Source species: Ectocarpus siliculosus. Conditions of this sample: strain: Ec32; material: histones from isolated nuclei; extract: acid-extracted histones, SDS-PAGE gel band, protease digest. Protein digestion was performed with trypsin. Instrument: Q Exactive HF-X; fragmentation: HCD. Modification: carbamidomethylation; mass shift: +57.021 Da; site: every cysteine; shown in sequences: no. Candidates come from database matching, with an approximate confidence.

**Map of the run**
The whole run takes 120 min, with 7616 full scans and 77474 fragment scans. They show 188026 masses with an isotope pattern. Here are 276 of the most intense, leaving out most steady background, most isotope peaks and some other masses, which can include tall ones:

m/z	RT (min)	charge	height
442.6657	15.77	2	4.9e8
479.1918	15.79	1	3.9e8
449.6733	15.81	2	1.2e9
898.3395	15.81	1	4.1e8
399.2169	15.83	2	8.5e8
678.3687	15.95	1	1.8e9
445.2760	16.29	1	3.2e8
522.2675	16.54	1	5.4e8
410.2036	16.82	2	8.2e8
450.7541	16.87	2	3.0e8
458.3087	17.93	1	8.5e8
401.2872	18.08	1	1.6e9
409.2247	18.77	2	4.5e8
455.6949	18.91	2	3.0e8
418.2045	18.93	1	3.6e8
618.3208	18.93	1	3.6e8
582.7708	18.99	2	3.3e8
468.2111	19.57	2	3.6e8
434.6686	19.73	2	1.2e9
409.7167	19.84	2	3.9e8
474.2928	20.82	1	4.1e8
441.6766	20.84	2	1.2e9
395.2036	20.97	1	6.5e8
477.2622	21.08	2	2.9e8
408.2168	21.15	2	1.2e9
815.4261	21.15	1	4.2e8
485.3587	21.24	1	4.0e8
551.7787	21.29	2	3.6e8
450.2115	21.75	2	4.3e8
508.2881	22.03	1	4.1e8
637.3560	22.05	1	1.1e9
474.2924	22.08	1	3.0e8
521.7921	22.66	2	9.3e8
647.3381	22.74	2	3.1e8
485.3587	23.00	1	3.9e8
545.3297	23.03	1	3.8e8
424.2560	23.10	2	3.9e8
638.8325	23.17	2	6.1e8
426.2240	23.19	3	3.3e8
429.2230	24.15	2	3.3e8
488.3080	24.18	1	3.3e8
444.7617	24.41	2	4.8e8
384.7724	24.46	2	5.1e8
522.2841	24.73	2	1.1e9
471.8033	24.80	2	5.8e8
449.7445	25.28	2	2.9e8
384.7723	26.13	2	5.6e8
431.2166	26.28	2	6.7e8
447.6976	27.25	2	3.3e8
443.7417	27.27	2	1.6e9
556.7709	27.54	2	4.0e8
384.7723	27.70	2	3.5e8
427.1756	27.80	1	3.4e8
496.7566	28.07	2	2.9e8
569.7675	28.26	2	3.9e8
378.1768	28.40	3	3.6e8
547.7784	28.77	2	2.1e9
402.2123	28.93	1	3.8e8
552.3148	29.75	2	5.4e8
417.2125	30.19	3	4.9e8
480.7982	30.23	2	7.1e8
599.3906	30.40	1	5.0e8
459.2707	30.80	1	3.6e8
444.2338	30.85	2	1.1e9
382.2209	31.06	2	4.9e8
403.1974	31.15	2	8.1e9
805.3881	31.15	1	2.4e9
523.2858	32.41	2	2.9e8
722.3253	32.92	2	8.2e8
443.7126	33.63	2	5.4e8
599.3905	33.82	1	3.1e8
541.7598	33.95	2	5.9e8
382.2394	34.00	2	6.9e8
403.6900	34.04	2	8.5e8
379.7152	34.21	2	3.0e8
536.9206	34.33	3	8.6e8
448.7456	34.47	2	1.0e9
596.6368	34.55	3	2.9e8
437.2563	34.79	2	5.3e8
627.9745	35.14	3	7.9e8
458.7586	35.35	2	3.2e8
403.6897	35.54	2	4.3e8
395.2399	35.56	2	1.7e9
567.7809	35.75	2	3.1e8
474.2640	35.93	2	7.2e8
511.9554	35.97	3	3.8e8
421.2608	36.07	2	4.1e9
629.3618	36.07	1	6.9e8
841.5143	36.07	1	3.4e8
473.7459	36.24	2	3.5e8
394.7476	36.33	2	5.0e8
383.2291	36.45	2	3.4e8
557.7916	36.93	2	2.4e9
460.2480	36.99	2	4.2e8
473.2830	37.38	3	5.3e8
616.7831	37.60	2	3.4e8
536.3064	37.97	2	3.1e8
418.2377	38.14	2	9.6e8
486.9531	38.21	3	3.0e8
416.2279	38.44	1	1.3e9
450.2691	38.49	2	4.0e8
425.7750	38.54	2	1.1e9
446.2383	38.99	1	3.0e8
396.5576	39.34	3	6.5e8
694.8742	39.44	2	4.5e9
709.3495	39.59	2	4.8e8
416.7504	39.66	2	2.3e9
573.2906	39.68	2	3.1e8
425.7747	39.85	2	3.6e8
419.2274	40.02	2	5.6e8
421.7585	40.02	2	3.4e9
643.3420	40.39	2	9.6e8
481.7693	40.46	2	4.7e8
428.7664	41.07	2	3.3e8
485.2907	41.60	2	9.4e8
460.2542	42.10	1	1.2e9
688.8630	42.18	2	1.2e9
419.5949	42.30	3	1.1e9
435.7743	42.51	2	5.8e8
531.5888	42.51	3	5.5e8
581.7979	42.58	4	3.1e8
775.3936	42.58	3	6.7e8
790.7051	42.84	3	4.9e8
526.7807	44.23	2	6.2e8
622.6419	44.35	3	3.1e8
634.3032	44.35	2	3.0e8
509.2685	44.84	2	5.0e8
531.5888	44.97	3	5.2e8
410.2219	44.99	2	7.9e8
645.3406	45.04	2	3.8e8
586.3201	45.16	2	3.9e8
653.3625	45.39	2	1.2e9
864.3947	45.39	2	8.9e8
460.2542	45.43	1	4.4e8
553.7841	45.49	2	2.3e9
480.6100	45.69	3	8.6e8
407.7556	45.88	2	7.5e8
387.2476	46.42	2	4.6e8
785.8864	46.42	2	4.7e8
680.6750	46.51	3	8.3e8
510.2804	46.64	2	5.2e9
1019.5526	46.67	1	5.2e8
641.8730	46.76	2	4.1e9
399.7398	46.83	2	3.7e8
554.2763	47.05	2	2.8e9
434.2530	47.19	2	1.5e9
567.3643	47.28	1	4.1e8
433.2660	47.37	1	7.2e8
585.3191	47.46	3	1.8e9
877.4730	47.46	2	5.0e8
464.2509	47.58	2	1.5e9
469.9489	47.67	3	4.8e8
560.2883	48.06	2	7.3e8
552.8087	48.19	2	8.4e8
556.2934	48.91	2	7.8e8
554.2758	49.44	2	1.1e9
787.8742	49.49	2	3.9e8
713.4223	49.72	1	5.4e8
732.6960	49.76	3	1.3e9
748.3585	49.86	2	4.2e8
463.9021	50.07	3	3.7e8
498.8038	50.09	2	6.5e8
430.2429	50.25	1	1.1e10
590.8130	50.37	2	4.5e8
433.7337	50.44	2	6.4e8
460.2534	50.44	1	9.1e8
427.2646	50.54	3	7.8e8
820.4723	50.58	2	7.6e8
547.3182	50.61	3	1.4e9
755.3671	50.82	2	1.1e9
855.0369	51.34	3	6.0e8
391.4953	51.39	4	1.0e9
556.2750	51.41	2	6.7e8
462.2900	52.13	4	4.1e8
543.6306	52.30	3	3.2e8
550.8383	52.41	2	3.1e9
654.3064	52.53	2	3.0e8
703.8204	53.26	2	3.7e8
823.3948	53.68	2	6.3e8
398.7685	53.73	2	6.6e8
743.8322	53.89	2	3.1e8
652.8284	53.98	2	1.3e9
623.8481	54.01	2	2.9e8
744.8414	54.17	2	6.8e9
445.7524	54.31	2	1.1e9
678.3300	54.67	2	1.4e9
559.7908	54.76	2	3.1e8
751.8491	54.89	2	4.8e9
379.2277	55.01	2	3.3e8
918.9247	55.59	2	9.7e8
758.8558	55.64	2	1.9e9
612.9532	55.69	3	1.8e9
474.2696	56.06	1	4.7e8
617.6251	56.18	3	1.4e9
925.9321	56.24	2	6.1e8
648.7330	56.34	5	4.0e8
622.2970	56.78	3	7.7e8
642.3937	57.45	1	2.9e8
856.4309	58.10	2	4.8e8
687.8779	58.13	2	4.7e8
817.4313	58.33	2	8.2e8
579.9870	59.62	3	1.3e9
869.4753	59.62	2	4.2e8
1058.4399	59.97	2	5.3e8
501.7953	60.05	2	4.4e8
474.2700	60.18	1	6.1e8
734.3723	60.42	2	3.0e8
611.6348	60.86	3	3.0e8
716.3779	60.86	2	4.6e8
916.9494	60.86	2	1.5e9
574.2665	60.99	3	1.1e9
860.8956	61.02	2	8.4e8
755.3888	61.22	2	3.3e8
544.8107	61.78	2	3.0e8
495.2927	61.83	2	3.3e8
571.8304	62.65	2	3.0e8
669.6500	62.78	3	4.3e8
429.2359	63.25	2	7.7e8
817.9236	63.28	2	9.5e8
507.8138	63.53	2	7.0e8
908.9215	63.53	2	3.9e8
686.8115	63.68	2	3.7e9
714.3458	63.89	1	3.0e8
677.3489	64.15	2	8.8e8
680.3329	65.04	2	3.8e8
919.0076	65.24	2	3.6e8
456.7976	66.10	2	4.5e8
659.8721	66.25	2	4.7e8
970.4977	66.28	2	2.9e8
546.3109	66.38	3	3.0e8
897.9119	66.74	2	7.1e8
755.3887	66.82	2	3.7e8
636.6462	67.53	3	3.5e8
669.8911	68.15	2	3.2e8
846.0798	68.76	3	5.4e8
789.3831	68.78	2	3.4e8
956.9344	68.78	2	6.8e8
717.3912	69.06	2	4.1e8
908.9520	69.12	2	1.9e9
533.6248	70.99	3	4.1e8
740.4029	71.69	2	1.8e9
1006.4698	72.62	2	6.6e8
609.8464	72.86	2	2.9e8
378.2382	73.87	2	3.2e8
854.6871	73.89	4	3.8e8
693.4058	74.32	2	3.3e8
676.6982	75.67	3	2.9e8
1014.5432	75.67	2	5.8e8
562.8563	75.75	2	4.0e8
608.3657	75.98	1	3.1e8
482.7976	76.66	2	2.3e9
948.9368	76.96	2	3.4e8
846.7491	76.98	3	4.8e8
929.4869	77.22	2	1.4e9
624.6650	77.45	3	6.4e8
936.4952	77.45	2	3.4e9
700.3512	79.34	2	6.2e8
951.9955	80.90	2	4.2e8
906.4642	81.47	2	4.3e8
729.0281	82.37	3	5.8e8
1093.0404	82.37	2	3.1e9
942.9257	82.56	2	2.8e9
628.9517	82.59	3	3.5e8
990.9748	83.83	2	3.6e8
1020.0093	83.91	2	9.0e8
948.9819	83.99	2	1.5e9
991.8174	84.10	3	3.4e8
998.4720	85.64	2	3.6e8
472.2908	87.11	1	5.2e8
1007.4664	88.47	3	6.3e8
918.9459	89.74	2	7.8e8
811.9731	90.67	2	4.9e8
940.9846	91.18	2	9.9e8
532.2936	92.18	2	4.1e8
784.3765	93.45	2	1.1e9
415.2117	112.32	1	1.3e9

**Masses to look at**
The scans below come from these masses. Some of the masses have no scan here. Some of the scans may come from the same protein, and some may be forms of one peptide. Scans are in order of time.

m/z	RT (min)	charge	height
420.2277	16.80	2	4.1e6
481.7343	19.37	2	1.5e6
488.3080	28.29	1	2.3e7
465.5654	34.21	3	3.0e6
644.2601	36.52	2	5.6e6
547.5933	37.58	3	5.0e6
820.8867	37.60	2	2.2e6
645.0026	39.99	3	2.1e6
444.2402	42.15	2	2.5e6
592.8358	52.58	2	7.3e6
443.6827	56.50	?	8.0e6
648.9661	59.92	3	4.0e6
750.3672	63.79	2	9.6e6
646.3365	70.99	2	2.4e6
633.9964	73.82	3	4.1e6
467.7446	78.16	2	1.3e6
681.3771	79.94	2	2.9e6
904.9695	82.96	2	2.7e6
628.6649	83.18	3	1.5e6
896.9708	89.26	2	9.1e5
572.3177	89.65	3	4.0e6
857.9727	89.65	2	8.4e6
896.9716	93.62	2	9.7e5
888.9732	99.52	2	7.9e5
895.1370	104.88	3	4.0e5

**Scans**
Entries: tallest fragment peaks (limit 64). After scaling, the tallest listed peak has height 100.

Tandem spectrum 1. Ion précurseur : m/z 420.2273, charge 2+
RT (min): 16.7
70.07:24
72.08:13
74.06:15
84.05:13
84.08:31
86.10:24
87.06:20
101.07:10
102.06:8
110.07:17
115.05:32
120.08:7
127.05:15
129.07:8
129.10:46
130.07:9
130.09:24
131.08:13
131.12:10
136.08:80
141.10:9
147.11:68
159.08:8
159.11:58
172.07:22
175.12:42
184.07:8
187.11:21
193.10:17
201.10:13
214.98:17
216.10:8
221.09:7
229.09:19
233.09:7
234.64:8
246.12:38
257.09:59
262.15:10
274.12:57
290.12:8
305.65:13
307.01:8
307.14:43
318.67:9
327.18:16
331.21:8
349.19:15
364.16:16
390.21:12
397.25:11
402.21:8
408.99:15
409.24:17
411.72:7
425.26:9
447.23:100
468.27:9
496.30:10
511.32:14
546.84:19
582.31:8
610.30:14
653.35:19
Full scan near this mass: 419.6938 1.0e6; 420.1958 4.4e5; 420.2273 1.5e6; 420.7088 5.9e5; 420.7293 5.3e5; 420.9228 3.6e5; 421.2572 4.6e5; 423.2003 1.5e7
Candidates:
1) SVANHGVR - confident
Identified fragments: 175.12 (y1) | 331.21 (y3) | 468.27 (y4) | 234.64 (y4++) | 582.31 (y5) | 653.35 (y6) | 327.18 (y6++) | 187.11 (b2) | 318.67 (y6-NH3++) | 246.12 (b5-H2O++) | 159.11 (a2) | 411.72 (prec-NH3++) | 72.08 (immonium V) | 87.06 (immonium N) | 110.07 (immonium H)
Likely also present: GGGGYGQSR, 2+, precursor 419.69. Ions: 115.05 (b2) | 172.07 (b3) | 229.09 (b4) | 262.15 (y2) | 447.23 (y4) | 610.30 (y5)

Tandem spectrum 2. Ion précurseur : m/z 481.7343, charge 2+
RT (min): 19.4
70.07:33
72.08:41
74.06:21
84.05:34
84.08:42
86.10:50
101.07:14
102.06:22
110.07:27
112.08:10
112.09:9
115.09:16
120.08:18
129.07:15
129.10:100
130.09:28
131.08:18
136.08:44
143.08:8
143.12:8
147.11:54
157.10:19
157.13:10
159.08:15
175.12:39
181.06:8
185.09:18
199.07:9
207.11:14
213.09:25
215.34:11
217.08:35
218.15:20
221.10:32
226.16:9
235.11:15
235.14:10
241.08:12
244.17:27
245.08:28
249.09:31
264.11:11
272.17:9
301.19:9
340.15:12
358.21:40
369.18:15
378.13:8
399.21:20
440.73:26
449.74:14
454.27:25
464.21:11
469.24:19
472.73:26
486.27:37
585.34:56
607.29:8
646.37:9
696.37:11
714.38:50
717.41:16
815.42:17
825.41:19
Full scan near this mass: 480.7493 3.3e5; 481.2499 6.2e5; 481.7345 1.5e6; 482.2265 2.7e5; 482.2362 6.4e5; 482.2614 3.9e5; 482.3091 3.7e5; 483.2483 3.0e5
Candidates:
1) M(ox)TEVQGGPK - confident
Identified fragments: 147.11 (y1) | 244.17 (y2) | 301.19 (y3) | 358.21 (y4) | 486.27 (y5) | 585.34 (y6) | 714.38 (y7) | 815.42 (y8) | 249.09 (b2) | 378.13 (b3) | 129.10 (y1-H2O) | 130.09 (y1-NH3) | 226.16 (y2-H2O) | 469.24 (y5-NH3) | 696.37 (y7-H2O) | 399.21 (y8-H2O++) | 185.09 (b2-CH4SO) | 221.10 (a2) | 449.74 (prec-CH4SO++) | 472.73 (prec-H2O++) | 70.07 (immonium P) | 72.08 (immonium V) | 74.06 (immonium T) | 84.05 (immonium E-H2O) | 84.08 (immonium K-NH3) | 101.07 (immonium Q) | 102.06 (immonium E)

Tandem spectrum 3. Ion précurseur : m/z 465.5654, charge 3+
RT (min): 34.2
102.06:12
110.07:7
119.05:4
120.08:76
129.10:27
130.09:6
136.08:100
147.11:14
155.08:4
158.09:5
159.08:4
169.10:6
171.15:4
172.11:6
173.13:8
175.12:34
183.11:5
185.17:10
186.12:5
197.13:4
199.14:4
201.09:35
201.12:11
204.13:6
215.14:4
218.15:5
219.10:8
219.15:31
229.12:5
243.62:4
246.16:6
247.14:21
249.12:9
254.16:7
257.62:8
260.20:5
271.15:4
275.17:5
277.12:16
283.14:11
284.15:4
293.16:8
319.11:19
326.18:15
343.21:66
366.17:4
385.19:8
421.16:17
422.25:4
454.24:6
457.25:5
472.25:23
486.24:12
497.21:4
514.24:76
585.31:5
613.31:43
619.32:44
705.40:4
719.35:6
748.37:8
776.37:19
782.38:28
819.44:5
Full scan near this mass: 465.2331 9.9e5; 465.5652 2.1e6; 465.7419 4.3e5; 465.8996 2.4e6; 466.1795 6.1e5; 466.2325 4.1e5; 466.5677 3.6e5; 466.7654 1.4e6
Candidates:
1) NRNEVYFEPAR - confident
Identified fragments: 175.12 (y1) | 246.16 (y2) | 343.21 (y3) | 172.11 (y3++) | 472.25 (y4) | 619.32 (y5) | 782.38 (y6) | 271.15 (b2) | 385.19 (b3) | 514.24 (b4) | 257.62 (b4++) | 613.31 (b5) | 776.37 (b6) | 158.09 (y1-NH3) | 326.18 (y3-NH3) | 454.24 (y4-H2O) | 497.21 (b4-NH3) | 486.24 (a4) | 585.31 (a5) | 748.37 (a6) | 169.10 (internal PA) | 249.12 (internal FE-CO) | 277.12 (internal FE) | 102.06 (immonium E) | 120.08 (immonium F) | 136.08 (immonium Y)

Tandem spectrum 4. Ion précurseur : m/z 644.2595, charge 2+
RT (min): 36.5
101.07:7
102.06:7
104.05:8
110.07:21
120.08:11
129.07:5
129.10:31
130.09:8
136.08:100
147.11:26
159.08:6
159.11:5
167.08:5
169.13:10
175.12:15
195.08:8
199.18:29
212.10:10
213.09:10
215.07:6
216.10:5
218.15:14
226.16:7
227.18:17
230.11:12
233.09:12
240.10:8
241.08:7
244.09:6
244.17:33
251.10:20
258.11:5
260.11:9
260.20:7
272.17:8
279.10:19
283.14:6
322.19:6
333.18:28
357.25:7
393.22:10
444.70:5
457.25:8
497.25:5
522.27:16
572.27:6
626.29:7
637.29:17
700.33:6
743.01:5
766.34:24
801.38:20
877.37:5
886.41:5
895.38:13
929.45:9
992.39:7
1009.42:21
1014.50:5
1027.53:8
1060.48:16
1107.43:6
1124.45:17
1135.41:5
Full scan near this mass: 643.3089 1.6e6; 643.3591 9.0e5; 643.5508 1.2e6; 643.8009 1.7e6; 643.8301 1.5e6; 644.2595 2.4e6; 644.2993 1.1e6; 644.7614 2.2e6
Candidates:
1) YDNEEDEAFR - confident
Identified fragments: 175.12 (y1) | 322.19 (y2) | 393.22 (y3) | 522.27 (y4) | 637.29 (y5) | 766.34 (y6) | 895.38 (y7) | 1009.42 (y8) | 1124.45 (y9) | 279.10 (b2) | 877.37 (y7-H2O) | 992.39 (y8-NH3) | 1107.43 (y9-NH3) | 251.10 (a2) | 102.06 (immonium E) | 120.08 (immonium F) | 136.08 (immonium Y)
Likely also present: LIMQTQDANPR, 2+, precursor 643.83. Ions: 227.18 (b2) | 272.17 (y2) | 457.25 (y4) | 801.38 (y7) | 929.45 (y8) | 1060.48 (y9)

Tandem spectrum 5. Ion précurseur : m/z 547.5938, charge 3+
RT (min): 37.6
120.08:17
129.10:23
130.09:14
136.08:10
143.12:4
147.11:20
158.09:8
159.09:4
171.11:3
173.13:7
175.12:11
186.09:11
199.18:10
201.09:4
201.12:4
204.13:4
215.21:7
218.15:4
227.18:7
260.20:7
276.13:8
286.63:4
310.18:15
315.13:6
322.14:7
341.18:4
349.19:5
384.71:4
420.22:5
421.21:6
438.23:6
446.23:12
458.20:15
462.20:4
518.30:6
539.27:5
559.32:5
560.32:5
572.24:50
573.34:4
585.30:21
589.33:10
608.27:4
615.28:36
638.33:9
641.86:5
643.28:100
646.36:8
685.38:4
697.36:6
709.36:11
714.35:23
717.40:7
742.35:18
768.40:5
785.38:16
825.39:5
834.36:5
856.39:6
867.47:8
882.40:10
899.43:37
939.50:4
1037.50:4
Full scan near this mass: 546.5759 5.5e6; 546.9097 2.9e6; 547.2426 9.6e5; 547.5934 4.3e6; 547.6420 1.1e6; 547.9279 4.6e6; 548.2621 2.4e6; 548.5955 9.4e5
Candidates:
1) RGEDNAVNAEFQYK - confident
Identified fragments: 147.11 (y1) | 310.18 (y2) | 438.23 (y3) | 585.30 (y4) | 714.35 (y5) | 785.38 (y6) | 899.43 (y7) | 458.20 (b4) | 572.24 (b5) | 286.63 (b5++) | 643.28 (b6) | 322.14 (b6++) | 742.35 (b7) | 856.39 (b8) | 129.10 (y1-H2O) | 130.09 (y1-NH3) | 420.22 (y3-H2O) | 421.21 (y3-NH3) | 882.40 (y7-NH3) | 615.28 (a6) | 143.12 (internal AV-CO) | 158.09 (internal NA-CO) | 171.11 (internal AV) | 186.09 (internal NA) | 201.09 (internal AE) | 276.13 (internal FQ) | 315.13 (internal NAE) | 462.20 (internal NAEF) | 120.08 (immonium F) | 136.08 (immonium Y)

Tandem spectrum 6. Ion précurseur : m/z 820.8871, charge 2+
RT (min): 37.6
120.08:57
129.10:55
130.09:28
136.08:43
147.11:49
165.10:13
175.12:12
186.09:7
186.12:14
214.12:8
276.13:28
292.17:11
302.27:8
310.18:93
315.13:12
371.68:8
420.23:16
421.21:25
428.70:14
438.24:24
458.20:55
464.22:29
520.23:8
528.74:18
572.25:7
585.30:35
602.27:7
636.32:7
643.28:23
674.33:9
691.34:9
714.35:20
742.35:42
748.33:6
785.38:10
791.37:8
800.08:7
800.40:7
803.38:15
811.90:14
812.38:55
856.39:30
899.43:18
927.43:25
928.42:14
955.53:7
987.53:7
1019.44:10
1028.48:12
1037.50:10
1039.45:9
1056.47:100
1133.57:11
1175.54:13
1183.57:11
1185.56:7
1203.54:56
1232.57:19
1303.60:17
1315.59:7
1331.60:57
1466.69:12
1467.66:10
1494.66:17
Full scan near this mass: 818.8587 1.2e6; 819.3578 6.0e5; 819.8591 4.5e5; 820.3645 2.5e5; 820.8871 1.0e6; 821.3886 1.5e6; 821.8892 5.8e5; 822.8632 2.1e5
The same neutral mass as scan 5, in a different charge state and at about the same time. Shared peaks include that scan's b8, y1, y2, y3, y4, y5, y6 and y7.
Candidates:
1) RGEDNAVNAEFQYK - confident
Identified fragments: 147.11 (y1) | 310.18 (y2) | 438.24 (y3) | 585.30 (y4) | 714.35 (y5) | 785.38 (y6) | 899.43 (y7) | 1183.57 (y10) | 458.20 (b4) | 572.25 (b5) | 643.28 (b6) | 742.35 (b7) | 371.68 (b7++) | 856.39 (b8) | 428.70 (b8++) | 927.43 (b9) | 464.22 (b9++) | 1056.47 (b10) | 528.74 (b10++) | 1203.54 (b11) | 602.27 (b11++) | 1331.60 (b12) | 1494.66 (b13) | 129.10 (y1-H2O) | 130.09 (y1-NH3) | 292.17 (y2-H2O) | 420.23 (y3-H2O) | 421.21 (y3-NH3) | 1039.45 (b10-NH3) | 520.23 (b10-NH3++) | 1303.60 (a12) | 812.38 (prec-NH3++) | 186.09 (internal NA) | 186.12 (internal VN-CO) | 214.12 (internal VN) | 276.13 (internal FQ) | 315.13 (internal NAE) | 120.08 (immonium F) | 136.08 (immonium Y)

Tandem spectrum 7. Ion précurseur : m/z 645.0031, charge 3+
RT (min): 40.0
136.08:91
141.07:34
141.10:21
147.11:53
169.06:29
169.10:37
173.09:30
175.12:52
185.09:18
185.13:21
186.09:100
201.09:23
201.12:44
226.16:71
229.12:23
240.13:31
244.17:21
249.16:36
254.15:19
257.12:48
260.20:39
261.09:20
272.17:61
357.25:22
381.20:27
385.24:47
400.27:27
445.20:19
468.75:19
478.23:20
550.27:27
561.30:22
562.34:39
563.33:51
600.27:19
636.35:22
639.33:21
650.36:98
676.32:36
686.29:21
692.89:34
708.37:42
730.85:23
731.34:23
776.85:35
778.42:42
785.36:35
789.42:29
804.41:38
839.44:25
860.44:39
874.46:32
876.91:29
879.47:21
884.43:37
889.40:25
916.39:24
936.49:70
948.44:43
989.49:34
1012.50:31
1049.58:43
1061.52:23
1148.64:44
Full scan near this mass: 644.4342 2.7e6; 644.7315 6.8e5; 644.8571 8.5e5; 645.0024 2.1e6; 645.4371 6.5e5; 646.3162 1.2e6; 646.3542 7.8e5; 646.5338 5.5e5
Candidates:
1) ANAYEHVVLGTQSYKPR - confident
Identified fragments: 175.12 (y1) | 272.17 (y2) | 400.27 (y3) | 563.33 (y4) | 650.36 (y5) | 778.42 (y6) | 879.47 (y7) | 936.49 (y8) | 468.75 (y8++) | 1049.58 (y9) | 1148.64 (y10) | 692.89 (y12++) | 874.46 (y15++) | 186.09 (b2) | 257.12 (b3) | 686.29 (b6) | 785.36 (b7) | 884.43 (b8) | 381.20 (y6-NH3++) | 169.06 (b2-NH3) | 639.33 (prec-NH3+++) | 226.16 (internal KP) | 136.08 (immonium Y)

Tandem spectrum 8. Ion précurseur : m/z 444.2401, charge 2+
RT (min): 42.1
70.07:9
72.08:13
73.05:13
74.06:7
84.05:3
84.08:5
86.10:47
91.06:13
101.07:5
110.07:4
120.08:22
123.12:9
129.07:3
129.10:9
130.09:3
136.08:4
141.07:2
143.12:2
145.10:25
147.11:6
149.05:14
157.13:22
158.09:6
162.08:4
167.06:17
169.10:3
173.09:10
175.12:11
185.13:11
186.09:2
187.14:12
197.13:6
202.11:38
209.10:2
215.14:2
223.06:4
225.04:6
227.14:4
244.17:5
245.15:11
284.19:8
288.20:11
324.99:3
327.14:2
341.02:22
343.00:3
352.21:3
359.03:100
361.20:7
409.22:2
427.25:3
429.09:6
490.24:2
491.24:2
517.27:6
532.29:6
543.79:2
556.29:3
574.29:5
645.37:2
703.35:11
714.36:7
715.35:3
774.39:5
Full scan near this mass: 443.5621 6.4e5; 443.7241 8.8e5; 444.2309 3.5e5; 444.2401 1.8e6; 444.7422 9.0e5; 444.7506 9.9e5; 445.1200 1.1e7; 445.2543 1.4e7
Candidates:
1) LAGGVEWR - confident
Identified fragments: 175.12 (y1) | 361.20 (y2) | 490.24 (y3) | 703.35 (y6) | 774.39 (y7) | 185.13 (b2) | 158.09 (y1-NH3) | 157.13 (a2) | 186.09 (internal AGG) | 72.08 (immonium V) | 84.05 (immonium E-H2O) | 86.10 (immonium L/I)

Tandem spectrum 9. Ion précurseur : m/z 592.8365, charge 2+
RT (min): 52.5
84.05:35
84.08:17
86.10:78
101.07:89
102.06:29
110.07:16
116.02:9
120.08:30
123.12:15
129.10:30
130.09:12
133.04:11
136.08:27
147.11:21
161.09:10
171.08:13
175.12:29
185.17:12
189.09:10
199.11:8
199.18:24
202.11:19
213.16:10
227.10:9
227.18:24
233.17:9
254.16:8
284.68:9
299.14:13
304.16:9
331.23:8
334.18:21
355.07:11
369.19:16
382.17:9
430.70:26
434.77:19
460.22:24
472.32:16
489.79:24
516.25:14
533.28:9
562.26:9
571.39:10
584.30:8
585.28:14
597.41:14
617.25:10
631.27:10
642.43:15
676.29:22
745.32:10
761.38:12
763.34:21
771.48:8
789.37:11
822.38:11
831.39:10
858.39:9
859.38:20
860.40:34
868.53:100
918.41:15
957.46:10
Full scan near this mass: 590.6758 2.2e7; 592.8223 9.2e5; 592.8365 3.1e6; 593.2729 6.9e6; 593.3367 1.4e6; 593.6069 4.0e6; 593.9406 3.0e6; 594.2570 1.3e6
Candidates:
1) TSQPEAVALLR - confident
Identified fragments: 175.12 (y1) | 472.32 (y4) | 571.39 (y5) | 642.43 (y6) | 771.48 (y7) | 868.53 (y8) | 434.77 (y8++) | 189.09 (b2) | 489.79 (y9-H2O++) | 171.08 (b2-H2O) | 299.14 (b3-H2O) | 161.09 (a2) | 84.05 (immonium E-H2O) | 86.10 (immonium L/I) | 101.07 (immonium Q) | 102.06 (immonium E)

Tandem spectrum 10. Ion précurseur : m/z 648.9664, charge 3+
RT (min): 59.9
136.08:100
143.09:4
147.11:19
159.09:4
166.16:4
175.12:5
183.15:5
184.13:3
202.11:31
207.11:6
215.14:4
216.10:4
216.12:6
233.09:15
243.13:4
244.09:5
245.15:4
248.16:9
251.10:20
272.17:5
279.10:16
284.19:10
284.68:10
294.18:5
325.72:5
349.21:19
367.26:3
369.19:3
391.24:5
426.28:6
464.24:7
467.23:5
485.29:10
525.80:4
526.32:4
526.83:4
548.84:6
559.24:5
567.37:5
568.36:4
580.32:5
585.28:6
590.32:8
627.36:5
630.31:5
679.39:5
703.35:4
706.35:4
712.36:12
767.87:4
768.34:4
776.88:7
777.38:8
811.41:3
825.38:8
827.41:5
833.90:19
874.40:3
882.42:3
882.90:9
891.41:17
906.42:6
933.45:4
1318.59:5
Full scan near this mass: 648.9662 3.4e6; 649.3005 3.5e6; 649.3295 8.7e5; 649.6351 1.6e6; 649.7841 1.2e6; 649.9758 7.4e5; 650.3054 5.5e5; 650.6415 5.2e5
Candidates:
1) YDNEEDEAFRLVDTTK - confident
Identified fragments: 147.11 (y1) | 248.16 (y2) | 349.21 (y3) | 464.24 (y4) | 525.80 (y9++) | 590.32 (y10++) | 712.36 (y12++) | 776.88 (y13++) | 833.90 (y14++) | 891.41 (y15++) | 279.10 (b2) | 703.35 (y12-H2O++) | 767.87 (y13-H2O++) | 825.38 (y14-NH3++) | 882.90 (y15-NH3++) | 251.10 (a2) | 216.10 (internal NE-CO) | 244.09 (internal NE) | 136.08 (immonium Y) | 777.38 (y13++ M+1)

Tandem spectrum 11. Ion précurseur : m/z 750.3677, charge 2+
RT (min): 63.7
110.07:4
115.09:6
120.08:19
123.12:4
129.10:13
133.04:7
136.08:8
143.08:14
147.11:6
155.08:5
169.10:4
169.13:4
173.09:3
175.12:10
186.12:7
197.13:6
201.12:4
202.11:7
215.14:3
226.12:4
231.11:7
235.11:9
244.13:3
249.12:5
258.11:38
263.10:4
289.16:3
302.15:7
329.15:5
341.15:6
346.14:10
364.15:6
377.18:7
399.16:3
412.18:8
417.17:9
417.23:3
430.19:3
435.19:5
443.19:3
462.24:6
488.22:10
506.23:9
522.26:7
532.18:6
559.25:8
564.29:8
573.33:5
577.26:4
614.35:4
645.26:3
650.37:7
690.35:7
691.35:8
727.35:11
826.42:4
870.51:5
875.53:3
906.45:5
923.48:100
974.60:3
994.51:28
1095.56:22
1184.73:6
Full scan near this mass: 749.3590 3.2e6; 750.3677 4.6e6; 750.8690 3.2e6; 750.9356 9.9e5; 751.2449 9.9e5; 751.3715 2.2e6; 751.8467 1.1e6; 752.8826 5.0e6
Candidates:
1) AADFTAPVYFQNR - confident
Identified fragments: 175.12 (y1) | 289.16 (y2) | 417.23 (y3) | 564.29 (y4) | 727.35 (y5) | 826.42 (y6) | 923.48 (y7) | 462.24 (y7++) | 994.51 (y8) | 1095.56 (y9) | 143.08 (b2) | 258.11 (b3) | 506.23 (b5) | 577.26 (b6) | 906.45 (y7-NH3) | 488.22 (b5-H2O) | 559.25 (b6-H2O) | 115.09 (a2) | 155.08 (internal TA-H2O) | 169.10 (internal AP) | 169.13 (internal PV-CO) | 173.09 (internal TA) | 197.13 (internal PV) | 231.11 (internal FT-H2O) | 235.11 (internal DF-CO) | 249.12 (internal FT) | 263.10 (internal DF) | 364.15 (internal DFT) | 435.19 (internal ADFT) | 120.08 (immonium F) | 136.08 (immonium Y)

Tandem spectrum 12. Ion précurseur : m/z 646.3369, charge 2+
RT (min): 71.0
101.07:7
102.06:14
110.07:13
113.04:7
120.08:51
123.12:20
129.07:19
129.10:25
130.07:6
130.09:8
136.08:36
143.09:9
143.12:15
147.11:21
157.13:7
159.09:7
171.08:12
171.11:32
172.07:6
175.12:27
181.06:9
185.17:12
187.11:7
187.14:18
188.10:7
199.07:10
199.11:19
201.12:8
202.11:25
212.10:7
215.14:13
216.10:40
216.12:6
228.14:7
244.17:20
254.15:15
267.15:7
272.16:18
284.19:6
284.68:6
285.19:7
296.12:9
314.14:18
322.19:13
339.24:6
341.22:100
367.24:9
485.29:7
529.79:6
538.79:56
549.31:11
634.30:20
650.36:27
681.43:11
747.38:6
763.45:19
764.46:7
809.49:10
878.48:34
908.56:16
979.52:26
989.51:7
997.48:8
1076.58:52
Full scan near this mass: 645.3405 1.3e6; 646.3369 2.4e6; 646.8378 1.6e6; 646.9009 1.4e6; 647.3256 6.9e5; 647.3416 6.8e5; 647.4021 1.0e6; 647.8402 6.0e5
Candidates:
1) TNPTDLTNIFR - confident
Identified fragments: 175.12 (y1) | 322.19 (y2) | 549.31 (y4) | 650.36 (y5) | 763.45 (y6) | 878.48 (y7) | 979.52 (y8) | 1076.58 (y9) | 538.79 (y9++) | 216.10 (b2) | 529.79 (y9-H2O++) | 199.07 (b2-NH3) | 296.12 (b3-NH3) | 188.10 (a2) | 314.14 (internal PTD) | 120.08 (immonium F)
Likely also present: GLTIVQGLGIPPK, 2+, precursor 646.90. Ions: 147.11 (y1) | 171.11 (b2) | 244.17 (y2) | 272.16 (b3) | 341.22 (y3) | 681.43 (y7) | 809.49 (y8) | 908.56 (y9)

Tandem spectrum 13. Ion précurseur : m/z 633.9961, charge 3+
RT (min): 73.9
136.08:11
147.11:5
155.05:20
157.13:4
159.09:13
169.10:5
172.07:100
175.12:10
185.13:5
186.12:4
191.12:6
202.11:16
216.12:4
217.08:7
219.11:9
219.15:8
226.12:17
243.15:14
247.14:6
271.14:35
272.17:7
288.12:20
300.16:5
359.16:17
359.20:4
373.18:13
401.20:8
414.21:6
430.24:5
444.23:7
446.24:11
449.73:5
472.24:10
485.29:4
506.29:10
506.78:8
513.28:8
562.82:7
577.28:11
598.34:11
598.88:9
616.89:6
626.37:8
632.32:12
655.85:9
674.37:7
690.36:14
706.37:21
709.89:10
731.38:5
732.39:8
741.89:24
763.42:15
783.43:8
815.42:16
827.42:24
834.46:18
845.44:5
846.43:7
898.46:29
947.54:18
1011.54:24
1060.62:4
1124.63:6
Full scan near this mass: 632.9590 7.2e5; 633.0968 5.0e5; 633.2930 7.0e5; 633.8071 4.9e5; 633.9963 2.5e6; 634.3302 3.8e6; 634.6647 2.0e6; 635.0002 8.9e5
Candidates:
1) GNVFATDAILAHLM(ox)ASPR - confident
Identified fragments: 175.12 (y1) | 272.17 (y2) | 359.20 (y3) | 430.24 (y4) | 577.28 (y5) | 690.36 (y6) | 827.42 (y7) | 414.21 (y7++) | 898.46 (y8) | 449.73 (y8++) | 1011.54 (y9) | 1124.63 (y10) | 562.82 (y10++) | 598.34 (y11++) | 655.85 (y12++) | 706.37 (y13++) | 741.89 (y14++) | 815.42 (y15++) | 172.07 (b2) | 271.14 (b3) | 513.28 (y5-CH4SO) | 626.37 (y6-CH4SO) | 763.42 (y7-CH4SO) | 834.46 (y8-CH4SO) | 947.54 (y9-CH4SO) | 1060.62 (y10-CH4SO) | 674.37 (y13-CH4SO++) | 709.89 (y14-CH4SO++) | 783.43 (y15-CH4SO++) | 155.05 (b2-NH3) | 243.15 (a3) | 157.13 (internal AI-CO) | 185.13 (internal AI) | 191.12 (internal FA-CO) | 217.08 (internal TD) | 219.11 (internal FA) | 219.15 (internal VF-CO) | 247.14 (internal VF) | 288.12 (internal ATD) | 300.16 (internal DAI) | 359.16 (internal ATDA) | 401.20 (internal TDAI)

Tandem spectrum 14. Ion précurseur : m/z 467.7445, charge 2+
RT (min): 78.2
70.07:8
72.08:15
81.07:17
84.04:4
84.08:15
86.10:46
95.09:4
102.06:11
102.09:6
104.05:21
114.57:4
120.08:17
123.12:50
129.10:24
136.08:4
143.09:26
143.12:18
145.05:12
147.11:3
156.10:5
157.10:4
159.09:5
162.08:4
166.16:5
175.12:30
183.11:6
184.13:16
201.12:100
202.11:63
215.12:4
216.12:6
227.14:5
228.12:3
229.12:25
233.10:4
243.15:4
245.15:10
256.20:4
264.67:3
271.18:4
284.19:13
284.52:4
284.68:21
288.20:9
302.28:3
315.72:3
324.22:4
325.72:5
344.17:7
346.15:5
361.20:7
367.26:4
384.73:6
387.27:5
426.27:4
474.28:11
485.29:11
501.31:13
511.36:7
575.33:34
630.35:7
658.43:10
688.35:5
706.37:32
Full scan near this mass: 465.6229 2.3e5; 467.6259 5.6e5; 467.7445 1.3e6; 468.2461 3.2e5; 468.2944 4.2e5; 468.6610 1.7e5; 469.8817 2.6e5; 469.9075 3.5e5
Candidates:
1) DLMTLWR - confident
Identified fragments: 175.12 (y1) | 361.20 (y2) | 474.28 (y3) | 575.33 (y4) | 706.37 (y5) | 229.12 (b2) | 344.17 (y2-NH3) | 688.35 (y5-H2O) | 201.12 (a2) | 86.10 (immonium L/I) | 104.05 (immonium M) | 159.09 (immonium W)

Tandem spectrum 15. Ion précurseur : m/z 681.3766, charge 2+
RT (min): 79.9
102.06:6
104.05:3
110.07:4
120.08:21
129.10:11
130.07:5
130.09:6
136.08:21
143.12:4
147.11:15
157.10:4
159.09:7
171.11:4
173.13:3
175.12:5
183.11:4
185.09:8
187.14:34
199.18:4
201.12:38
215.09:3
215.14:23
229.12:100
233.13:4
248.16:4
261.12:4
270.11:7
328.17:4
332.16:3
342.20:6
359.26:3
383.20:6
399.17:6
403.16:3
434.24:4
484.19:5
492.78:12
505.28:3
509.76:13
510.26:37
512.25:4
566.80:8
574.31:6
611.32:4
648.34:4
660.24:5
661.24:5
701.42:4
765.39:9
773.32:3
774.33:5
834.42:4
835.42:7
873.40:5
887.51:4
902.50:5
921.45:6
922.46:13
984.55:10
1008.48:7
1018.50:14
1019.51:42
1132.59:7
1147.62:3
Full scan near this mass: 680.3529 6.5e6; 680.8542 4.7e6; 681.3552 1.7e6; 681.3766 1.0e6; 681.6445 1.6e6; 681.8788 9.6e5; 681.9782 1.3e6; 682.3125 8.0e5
Candidates:
1) TIYPWDIVVQK - confident
Identified fragments: 147.11 (y1) | 701.42 (y6) | 984.55 (y8) | 492.78 (y8++) | 1147.62 (y9) | 574.31 (y9++) | 215.14 (b2) | 129.10 (y1-H2O) | 130.09 (y1-NH3) | 187.14 (a2) | 399.17 (internal PWD) | 512.25 (internal PWDI) | 611.32 (internal PWDIV) | 136.08 (immonium Y) | 159.09 (immonium W)
Likely also present: EGSFPGDMTLGGEPYAWTK, 3+, precursor 681.64. Ions: 248.16 (y2) | 434.24 (y3) | 505.28 (y4) | 765.39 (y6) | 1008.48 (y9)

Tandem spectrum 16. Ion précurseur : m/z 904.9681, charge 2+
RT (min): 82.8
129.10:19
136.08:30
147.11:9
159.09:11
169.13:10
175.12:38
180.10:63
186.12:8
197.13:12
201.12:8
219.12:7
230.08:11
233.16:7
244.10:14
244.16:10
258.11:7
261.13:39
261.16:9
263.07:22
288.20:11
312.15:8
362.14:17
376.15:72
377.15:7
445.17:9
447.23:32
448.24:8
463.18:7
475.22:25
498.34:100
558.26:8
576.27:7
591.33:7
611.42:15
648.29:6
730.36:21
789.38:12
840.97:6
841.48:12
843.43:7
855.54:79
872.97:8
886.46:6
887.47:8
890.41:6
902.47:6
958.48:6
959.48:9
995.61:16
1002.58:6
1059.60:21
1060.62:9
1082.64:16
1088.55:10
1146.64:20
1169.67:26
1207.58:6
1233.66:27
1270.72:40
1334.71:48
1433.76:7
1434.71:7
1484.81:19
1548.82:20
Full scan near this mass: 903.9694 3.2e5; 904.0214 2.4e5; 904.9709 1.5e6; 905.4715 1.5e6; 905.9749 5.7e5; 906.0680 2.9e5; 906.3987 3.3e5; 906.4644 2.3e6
Candidates:
1) IM(ox)DVTSSGM(ox)PFLPLLR - confident
Identified fragments: 175.12 (y1) | 288.20 (y2) | 498.34 (y4) | 611.42 (y5) | 855.54 (y7) | 1002.58 (y8) | 1059.60 (y9) | 1146.64 (y10) | 1233.66 (y11) | 1334.71 (y12) | 1548.82 (y14) | 261.13 (b2) | 376.15 (b3) | 475.22 (b4) | 576.27 (b5) | 1169.67 (y11-CH4SO) | 1270.72 (y12-CH4SO) | 1484.81 (y14-CH4SO) | 197.13 (b2-CH4SO) | 312.15 (b3-CH4SO) | 558.26 (b5-H2O) | 447.23 (a4) | 872.97 (prec-CH4SO++) | 201.12 (internal VT) | 233.16 (internal FL-CO) | 261.16 (internal FL) | 263.07 (internal M(ox)D) | 362.14 (internal M(ox)DV) | 463.18 (internal M(ox)DVT)

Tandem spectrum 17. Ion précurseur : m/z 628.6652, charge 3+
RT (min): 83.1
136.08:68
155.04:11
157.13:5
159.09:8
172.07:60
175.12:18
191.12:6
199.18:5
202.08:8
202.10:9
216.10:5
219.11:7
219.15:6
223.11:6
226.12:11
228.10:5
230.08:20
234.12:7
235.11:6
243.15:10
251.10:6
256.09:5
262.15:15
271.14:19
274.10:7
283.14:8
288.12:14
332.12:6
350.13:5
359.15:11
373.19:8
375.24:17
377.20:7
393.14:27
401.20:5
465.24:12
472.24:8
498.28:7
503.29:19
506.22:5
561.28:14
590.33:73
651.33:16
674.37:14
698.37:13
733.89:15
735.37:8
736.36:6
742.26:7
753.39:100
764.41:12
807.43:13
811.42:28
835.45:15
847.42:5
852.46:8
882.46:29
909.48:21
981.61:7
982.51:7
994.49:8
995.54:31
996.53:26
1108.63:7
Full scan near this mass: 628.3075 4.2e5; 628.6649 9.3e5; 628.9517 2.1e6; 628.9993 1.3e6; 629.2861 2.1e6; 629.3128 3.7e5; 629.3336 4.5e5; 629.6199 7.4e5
Against scan 13, the neutral mass is about 15.99 Da lighter. Shared peaks include scan 13's b2, b3 and y1. Shifted by that mass: that scan's y5 to 561.28, y6 to 674.37, y7 to 811.42, y8 to 882.46, y9 to 995.54.
Candidates:
1) GNVFATDAILAHLMASPR - confident
Identified fragments: 175.12 (y1) | 561.28 (y5) | 674.37 (y6) | 811.42 (y7) | 882.46 (y8) | 995.54 (y9) | 498.28 (y9++) | 1108.63 (y10) | 698.37 (y13++) | 733.89 (y14++) | 807.43 (y15++) | 172.07 (b2) | 271.14 (b3) | 155.04 (b2-NH3) | 243.15 (a3) | 288.12 (internal ATD) | 359.15 (internal ATDA) | 401.20 (internal TDAI)
Likely also present: NDYFSDFSGVYSQISR, 3+, precursor 628.95. Ions: 230.08 (b2) | 262.15 (y2) | 375.24 (y3) | 393.14 (b3) | 503.29 (y4) | 590.33 (y5) | 753.39 (y6) | 852.46 (y7) | 909.48 (y8)

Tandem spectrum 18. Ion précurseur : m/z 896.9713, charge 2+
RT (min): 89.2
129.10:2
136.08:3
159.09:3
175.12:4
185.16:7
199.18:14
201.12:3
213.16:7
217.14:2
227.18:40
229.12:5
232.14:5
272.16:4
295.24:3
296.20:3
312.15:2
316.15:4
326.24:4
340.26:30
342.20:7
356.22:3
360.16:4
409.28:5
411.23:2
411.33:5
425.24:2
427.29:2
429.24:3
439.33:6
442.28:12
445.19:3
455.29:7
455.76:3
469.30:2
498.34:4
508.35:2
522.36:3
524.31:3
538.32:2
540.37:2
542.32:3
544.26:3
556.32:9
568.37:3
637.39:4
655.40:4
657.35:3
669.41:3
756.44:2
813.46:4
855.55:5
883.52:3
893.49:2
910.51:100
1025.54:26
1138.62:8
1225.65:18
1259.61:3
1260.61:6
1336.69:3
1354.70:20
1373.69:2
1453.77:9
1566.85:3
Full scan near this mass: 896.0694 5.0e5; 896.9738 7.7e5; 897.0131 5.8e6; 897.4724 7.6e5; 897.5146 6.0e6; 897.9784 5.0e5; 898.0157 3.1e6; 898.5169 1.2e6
Compared with scan 16, the neutral mass is about 15.99 Da lighter. Recurring here: scan 16's y1, y4 and y7. Moved by the same mass: scan 16's b3 to 360.16.
Candidates:
1) IMDVTSSGM(ox)PFLPLLR - probable
Identified fragments: 175.12 (y1) | 498.34 (y4) | 855.55 (y7) | 360.16 (b3) | 217.14 (a2)
Likely also present: LLLVESLDPGSINPIGR, 2+, precursor 897.01. Ions: 227.18 (b2) | 232.14 (y2) | 340.26 (b3) | 439.33 (b4) | 442.28 (y4) | 556.32 (y5) | 568.37 (b5) | 655.40 (b6) | 756.44 (y7) | 813.46 (y8) | 883.52 (b8) | 910.51 (y9) | 1025.54 (y10) | 1138.62 (y11) | 1225.65 (y12) | 1354.70 (y13) | 1453.77 (y14) | 1566.85 (y15)

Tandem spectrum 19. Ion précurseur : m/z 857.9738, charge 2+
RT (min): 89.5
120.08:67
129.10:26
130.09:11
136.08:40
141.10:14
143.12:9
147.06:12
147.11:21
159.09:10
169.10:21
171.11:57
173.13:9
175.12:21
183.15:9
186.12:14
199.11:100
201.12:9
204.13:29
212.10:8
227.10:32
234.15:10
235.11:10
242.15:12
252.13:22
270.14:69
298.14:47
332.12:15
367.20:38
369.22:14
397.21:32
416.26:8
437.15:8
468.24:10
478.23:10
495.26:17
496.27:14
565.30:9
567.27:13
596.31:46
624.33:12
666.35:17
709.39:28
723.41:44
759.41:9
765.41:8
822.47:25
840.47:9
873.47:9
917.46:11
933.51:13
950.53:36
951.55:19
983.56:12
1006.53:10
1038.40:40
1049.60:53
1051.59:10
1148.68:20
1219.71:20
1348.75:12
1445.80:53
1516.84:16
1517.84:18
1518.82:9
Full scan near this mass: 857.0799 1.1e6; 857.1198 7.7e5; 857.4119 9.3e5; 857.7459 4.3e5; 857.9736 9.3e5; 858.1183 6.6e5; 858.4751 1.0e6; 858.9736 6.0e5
Candidates:
1) TPAPEAVVQLLTQYGK - confident
Identified fragments: 147.11 (y1) | 204.13 (y2) | 495.26 (y4) | 596.31 (y5) | 709.39 (y6) | 822.47 (y7) | 950.53 (y8) | 1049.60 (y9) | 1148.68 (y10) | 1219.71 (y11) | 1445.80 (y13) | 723.41 (y13++) | 1516.84 (y14) | 199.11 (b2) | 270.14 (b3) | 367.20 (b4) | 567.27 (b6) | 666.35 (b7) | 765.41 (b8) | 1348.75 (b13) | 129.10 (y1-H2O) | 130.09 (y1-NH3) | 186.12 (y2-H2O) | 933.51 (y8-NH3) | 252.13 (b3-H2O) | 478.23 (b5-H2O) | 171.11 (a2) | 242.15 (a3) | 141.10 (internal PA-CO) | 169.10 (internal PA) | 227.10 (internal PE) | 298.14 (internal APE) | 397.21 (internal PEAV) | 565.30 (internal PAPEAV) | 624.33 (internal PEAVVQ) | 136.08 (immonium Y) | 1517.84 (y14 M+1)

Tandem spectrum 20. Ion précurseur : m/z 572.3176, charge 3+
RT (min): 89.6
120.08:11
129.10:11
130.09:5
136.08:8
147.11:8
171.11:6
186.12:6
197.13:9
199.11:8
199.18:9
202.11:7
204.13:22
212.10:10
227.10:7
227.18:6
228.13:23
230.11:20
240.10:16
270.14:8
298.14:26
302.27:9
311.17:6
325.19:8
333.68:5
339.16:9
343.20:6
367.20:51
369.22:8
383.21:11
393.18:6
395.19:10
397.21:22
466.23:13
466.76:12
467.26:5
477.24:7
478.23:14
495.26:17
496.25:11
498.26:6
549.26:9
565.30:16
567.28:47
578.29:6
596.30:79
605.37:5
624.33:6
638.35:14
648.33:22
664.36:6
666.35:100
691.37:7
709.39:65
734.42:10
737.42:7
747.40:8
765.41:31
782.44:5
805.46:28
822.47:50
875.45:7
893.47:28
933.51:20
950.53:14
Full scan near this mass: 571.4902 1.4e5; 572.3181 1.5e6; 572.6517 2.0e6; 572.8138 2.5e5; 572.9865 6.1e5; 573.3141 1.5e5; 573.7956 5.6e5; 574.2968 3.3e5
Same neutral mass as scan 19, in a different charge state and at about the same time. Shared peaks include scan 19's b8, y1, y2, y4, y5, y6, y7 and y8.
Candidates:
1) TPAPEAVVQLLTQYGK - confident
Identified fragments: 147.11 (y1) | 204.13 (y2) | 495.26 (y4) | 596.30 (y5) | 709.39 (y6) | 822.47 (y7) | 950.53 (y8) | 199.11 (b2) | 270.14 (b3) | 367.20 (b4) | 567.28 (b6) | 666.35 (b7) | 765.41 (b8) | 893.47 (b9) | 129.10 (y1-H2O) | 130.09 (y1-NH3) | 186.12 (y2-H2O) | 477.24 (y4-H2O) | 578.29 (y5-H2O) | 691.37 (y6-H2O) | 933.51 (y8-NH3) | 466.76 (y8-H2O++) | 467.26 (y8-NH3++) | 478.23 (b5-H2O) | 549.26 (b6-H2O) | 648.33 (b7-H2O) | 747.40 (b8-H2O) | 875.45 (b9-H2O) | 171.11 (a2) | 638.35 (a7) | 737.42 (a8) | 199.18 (internal LL-CO) | 212.10 (internal TQ-H2O) | 227.10 (internal PE) | 227.18 (internal LL) | 228.13 (internal VQ) | 230.11 (internal TQ) | 298.14 (internal APE) | 325.19 (internal LTQ-H2O) | 343.20 (internal LTQ) | 393.18 (internal TQY) | 395.19 (internal PAPE) | 397.21 (internal PEAV) | 466.23 (internal PAPEA) | 565.30 (internal PAPEAV) | 136.08 (immonium Y)

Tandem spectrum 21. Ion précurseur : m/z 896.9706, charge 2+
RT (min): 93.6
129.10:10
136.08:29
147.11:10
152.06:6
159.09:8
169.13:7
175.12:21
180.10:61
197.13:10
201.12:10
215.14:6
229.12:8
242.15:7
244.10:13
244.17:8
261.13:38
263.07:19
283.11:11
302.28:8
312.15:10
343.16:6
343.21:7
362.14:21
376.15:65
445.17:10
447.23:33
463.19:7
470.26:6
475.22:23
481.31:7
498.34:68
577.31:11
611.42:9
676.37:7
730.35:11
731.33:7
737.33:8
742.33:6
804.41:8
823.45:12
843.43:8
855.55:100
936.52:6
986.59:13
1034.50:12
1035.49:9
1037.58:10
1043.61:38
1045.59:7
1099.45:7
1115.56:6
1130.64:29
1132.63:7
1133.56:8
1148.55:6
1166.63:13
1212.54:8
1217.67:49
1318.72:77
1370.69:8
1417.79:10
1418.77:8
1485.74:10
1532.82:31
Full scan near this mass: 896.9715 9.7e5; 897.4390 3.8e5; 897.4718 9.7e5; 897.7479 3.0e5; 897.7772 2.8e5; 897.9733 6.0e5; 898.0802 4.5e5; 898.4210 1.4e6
Same precursor as scan 18, but 4 min later. A modification may sit on another residue here, which would move the fragments between the two sites. The peaks in common include scan 18's y1, y4 and y7.
Candidates:
1) IM(ox)DVTSSGMPFLPLLR - confident
Identified fragments: 175.12 (y1) | 498.34 (y4) | 611.42 (y5) | 855.55 (y7) | 986.59 (y8) | 1043.61 (y9) | 1130.64 (y10) | 1217.67 (y11) | 1318.72 (y12) | 1417.79 (y13) | 1532.82 (y14) | 261.13 (b2) | 376.15 (b3) | 475.22 (b4) | 481.31 (y4-NH3) | 197.13 (b2-CH4SO) | 312.15 (b3-CH4SO) | 447.23 (a4) | 201.12 (internal VT) | 263.07 (internal M(ox)D) | 362.14 (internal M(ox)DV) | 463.19 (internal M(ox)DVT)

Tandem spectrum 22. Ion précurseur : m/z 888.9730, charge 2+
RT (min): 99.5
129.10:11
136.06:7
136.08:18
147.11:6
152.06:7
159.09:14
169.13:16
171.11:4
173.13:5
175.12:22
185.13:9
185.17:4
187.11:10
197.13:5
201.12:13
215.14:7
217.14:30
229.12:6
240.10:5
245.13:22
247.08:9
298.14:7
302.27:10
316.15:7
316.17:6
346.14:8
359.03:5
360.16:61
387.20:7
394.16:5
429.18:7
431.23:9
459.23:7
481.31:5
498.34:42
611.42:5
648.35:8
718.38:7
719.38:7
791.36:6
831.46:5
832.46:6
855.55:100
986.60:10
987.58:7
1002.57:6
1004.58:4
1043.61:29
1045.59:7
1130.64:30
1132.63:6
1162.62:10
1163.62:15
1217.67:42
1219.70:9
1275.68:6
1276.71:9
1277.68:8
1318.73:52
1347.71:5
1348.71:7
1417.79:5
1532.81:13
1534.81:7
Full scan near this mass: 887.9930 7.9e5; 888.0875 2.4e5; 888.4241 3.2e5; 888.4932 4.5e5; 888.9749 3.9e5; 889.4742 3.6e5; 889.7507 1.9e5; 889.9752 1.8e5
Relative to scan 21, this peptide measures about 16.00 Da lighter. Recurring here: that scan's y5, y7, y9, y10, y11, y12, y13 and y14. Moved by the same mass: scan 21's b2 to 245.13, b3 to 360.16, b4 to 459.23.
Candidates:
1) IMDVTSSGMPFLPLLR - confident
Identified fragments: 175.12 (y1) | 498.34 (y4) | 611.42 (y5) | 855.55 (y7) | 1043.61 (y9) | 1130.64 (y10) | 1217.67 (y11) | 1318.73 (y12) | 1417.79 (y13) | 1532.81 (y14) | 245.13 (b2) | 360.16 (b3) | 459.23 (b4) | 791.36 (b8) | 481.31 (y4-NH3) | 217.14 (a2) | 431.23 (a4) | 173.13 (internal VT-CO) | 201.12 (internal VT) | 247.08 (internal MD) | 298.14 (internal DVT-H2O) | 316.15 (internal DVT) | 346.14 (internal MDV)

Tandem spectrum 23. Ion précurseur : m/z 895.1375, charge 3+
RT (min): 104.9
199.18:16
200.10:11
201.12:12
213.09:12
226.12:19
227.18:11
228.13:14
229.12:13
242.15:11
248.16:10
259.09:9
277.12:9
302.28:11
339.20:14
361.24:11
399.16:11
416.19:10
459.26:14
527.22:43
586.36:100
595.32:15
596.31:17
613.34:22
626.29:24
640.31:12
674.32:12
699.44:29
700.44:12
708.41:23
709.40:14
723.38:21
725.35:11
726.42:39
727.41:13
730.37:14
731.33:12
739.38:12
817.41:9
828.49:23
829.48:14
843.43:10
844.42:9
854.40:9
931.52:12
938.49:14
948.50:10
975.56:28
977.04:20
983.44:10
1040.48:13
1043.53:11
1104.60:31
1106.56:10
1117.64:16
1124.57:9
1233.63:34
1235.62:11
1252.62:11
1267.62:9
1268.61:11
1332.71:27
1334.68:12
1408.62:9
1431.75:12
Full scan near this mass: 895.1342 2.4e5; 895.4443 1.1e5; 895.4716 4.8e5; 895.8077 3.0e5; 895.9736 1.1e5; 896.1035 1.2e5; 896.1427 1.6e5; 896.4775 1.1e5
Candidates:
1) QASVQVLPDWQVVEEFELPQLTK - confident
Identified fragments: 248.16 (y2) | 361.24 (y3) | 586.36 (y5) | 699.44 (y6) | 828.49 (y7) | 975.56 (y8) | 1104.60 (y9) | 1233.63 (y10) | 1332.71 (y11) | 1431.75 (y12) | 200.10 (b2) | 613.34 (b6) | 726.42 (b7) | 938.49 (b9) | 1124.57 (b10) | 1252.62 (b11) | 595.32 (b6-H2O) | 596.31 (b6-NH3) | 708.41 (b7-H2O) | 709.40 (b7-NH3) | 1106.56 (b10-H2O) | 1235.62 (b11-NH3) | 1334.68 (b12-NH3) | 201.12 (internal VE-CO) | 213.09 (internal PD) | 226.12 (internal PQ) | 228.13 (internal VQ) | 229.12 (internal VE) | 242.15 (internal QL) | 259.09 (internal EE) | 277.12 (internal EF) | 339.20 (internal LPQ) | 399.16 (internal PDW) | 527.22 (internal PDWQ) | 626.29 (internal PDWQV)

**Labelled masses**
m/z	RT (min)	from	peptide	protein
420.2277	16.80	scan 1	SVANHGVR	Ribosomal protein S6 (D8LLJ6)
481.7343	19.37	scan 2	M(ox)TEVQGGPK	RxLR effector candidate protein (D8LRS8)
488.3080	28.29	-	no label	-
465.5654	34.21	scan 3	NRNEVYFEPAR	RxLR effector candidate protein (D8LRS8)
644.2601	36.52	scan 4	YDNEEDEAFR	EIF3d
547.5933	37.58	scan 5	RGEDNAVNAEFQYK	EIF3d
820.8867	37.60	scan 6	RGEDNAVNAEFQYK	EIF3d
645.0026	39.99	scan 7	ANAYEHVVLGTQSYKPR	EIF3d
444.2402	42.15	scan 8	LAGGVEWR	EIF3d
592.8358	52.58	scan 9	TSQPEAVALLR	RxLR effector candidate protein (D8LRS8)
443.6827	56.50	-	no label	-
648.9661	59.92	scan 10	YDNEEDEAFRLVDTTK	EIF3d
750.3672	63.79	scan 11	AADFTAPVYFQNR	EIF3d
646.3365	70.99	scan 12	TNPTDLTNIFR	Ribosomal protein S6 (D8LLJ6)
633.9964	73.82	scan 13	GNVFATDAILAHLM(ox)ASPR	EIF3d
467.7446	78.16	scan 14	DLMTLWR	RxLR effector candidate protein (D8LRS8)
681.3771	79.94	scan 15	TIYPWDIVVQK	EIF3d
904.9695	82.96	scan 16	IM(ox)DVTSSGM(ox)PFLPLLR	RxLR effector candidate protein (D8LRS8)
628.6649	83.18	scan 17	GNVFATDAILAHLMASPR	EIF3d
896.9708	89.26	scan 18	IMDVTSSGM(ox)PFLPLLR	RxLR effector candidate protein (D8LRS8)
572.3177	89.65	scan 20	TPAPEAVVQLLTQYGK	RxLR effector candidate protein (D8LRS8)
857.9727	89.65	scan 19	TPAPEAVVQLLTQYGK	RxLR effector candidate protein (D8LRS8)
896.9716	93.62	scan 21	IM(ox)DVTSSGMPFLPLLR	RxLR effector candidate protein (D8LRS8)
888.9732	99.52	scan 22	IMDVTSSGMPFLPLLR	RxLR effector candidate protein (D8LRS8)
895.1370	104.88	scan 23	QASVQVLPDWQVVEEFELPQLTK	EIF3d

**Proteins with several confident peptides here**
- Scans 1 and 12: 2 peptides of Ribosomal protein S6 (Esi_0037_0008, D8LLJ6). These scans cover residues 14-24 and 39-46 of its 147 residues.
- Scans 2, 3, 9, 14, 16, 18, 19, 20, 21 and 22: 6 peptides of RxLR effector candidate protein (Esi_0007_0147, D8LRS8). These scans cover residues 273-299, 309-317, 328-338, 371-377 and 396-411 of its 475 residues.
- Scans 4, 5, 6, 7, 8, 10, 11, 13, 15, 17 and 23: 9 peptides of Eukaryotic translation initiation factor 3 subunit D (EIF3d, D8LNN8). These scans cover residues 50-62, 68-97, 182-204, 267-295, 434-441 and 489-505 of its 578 residues.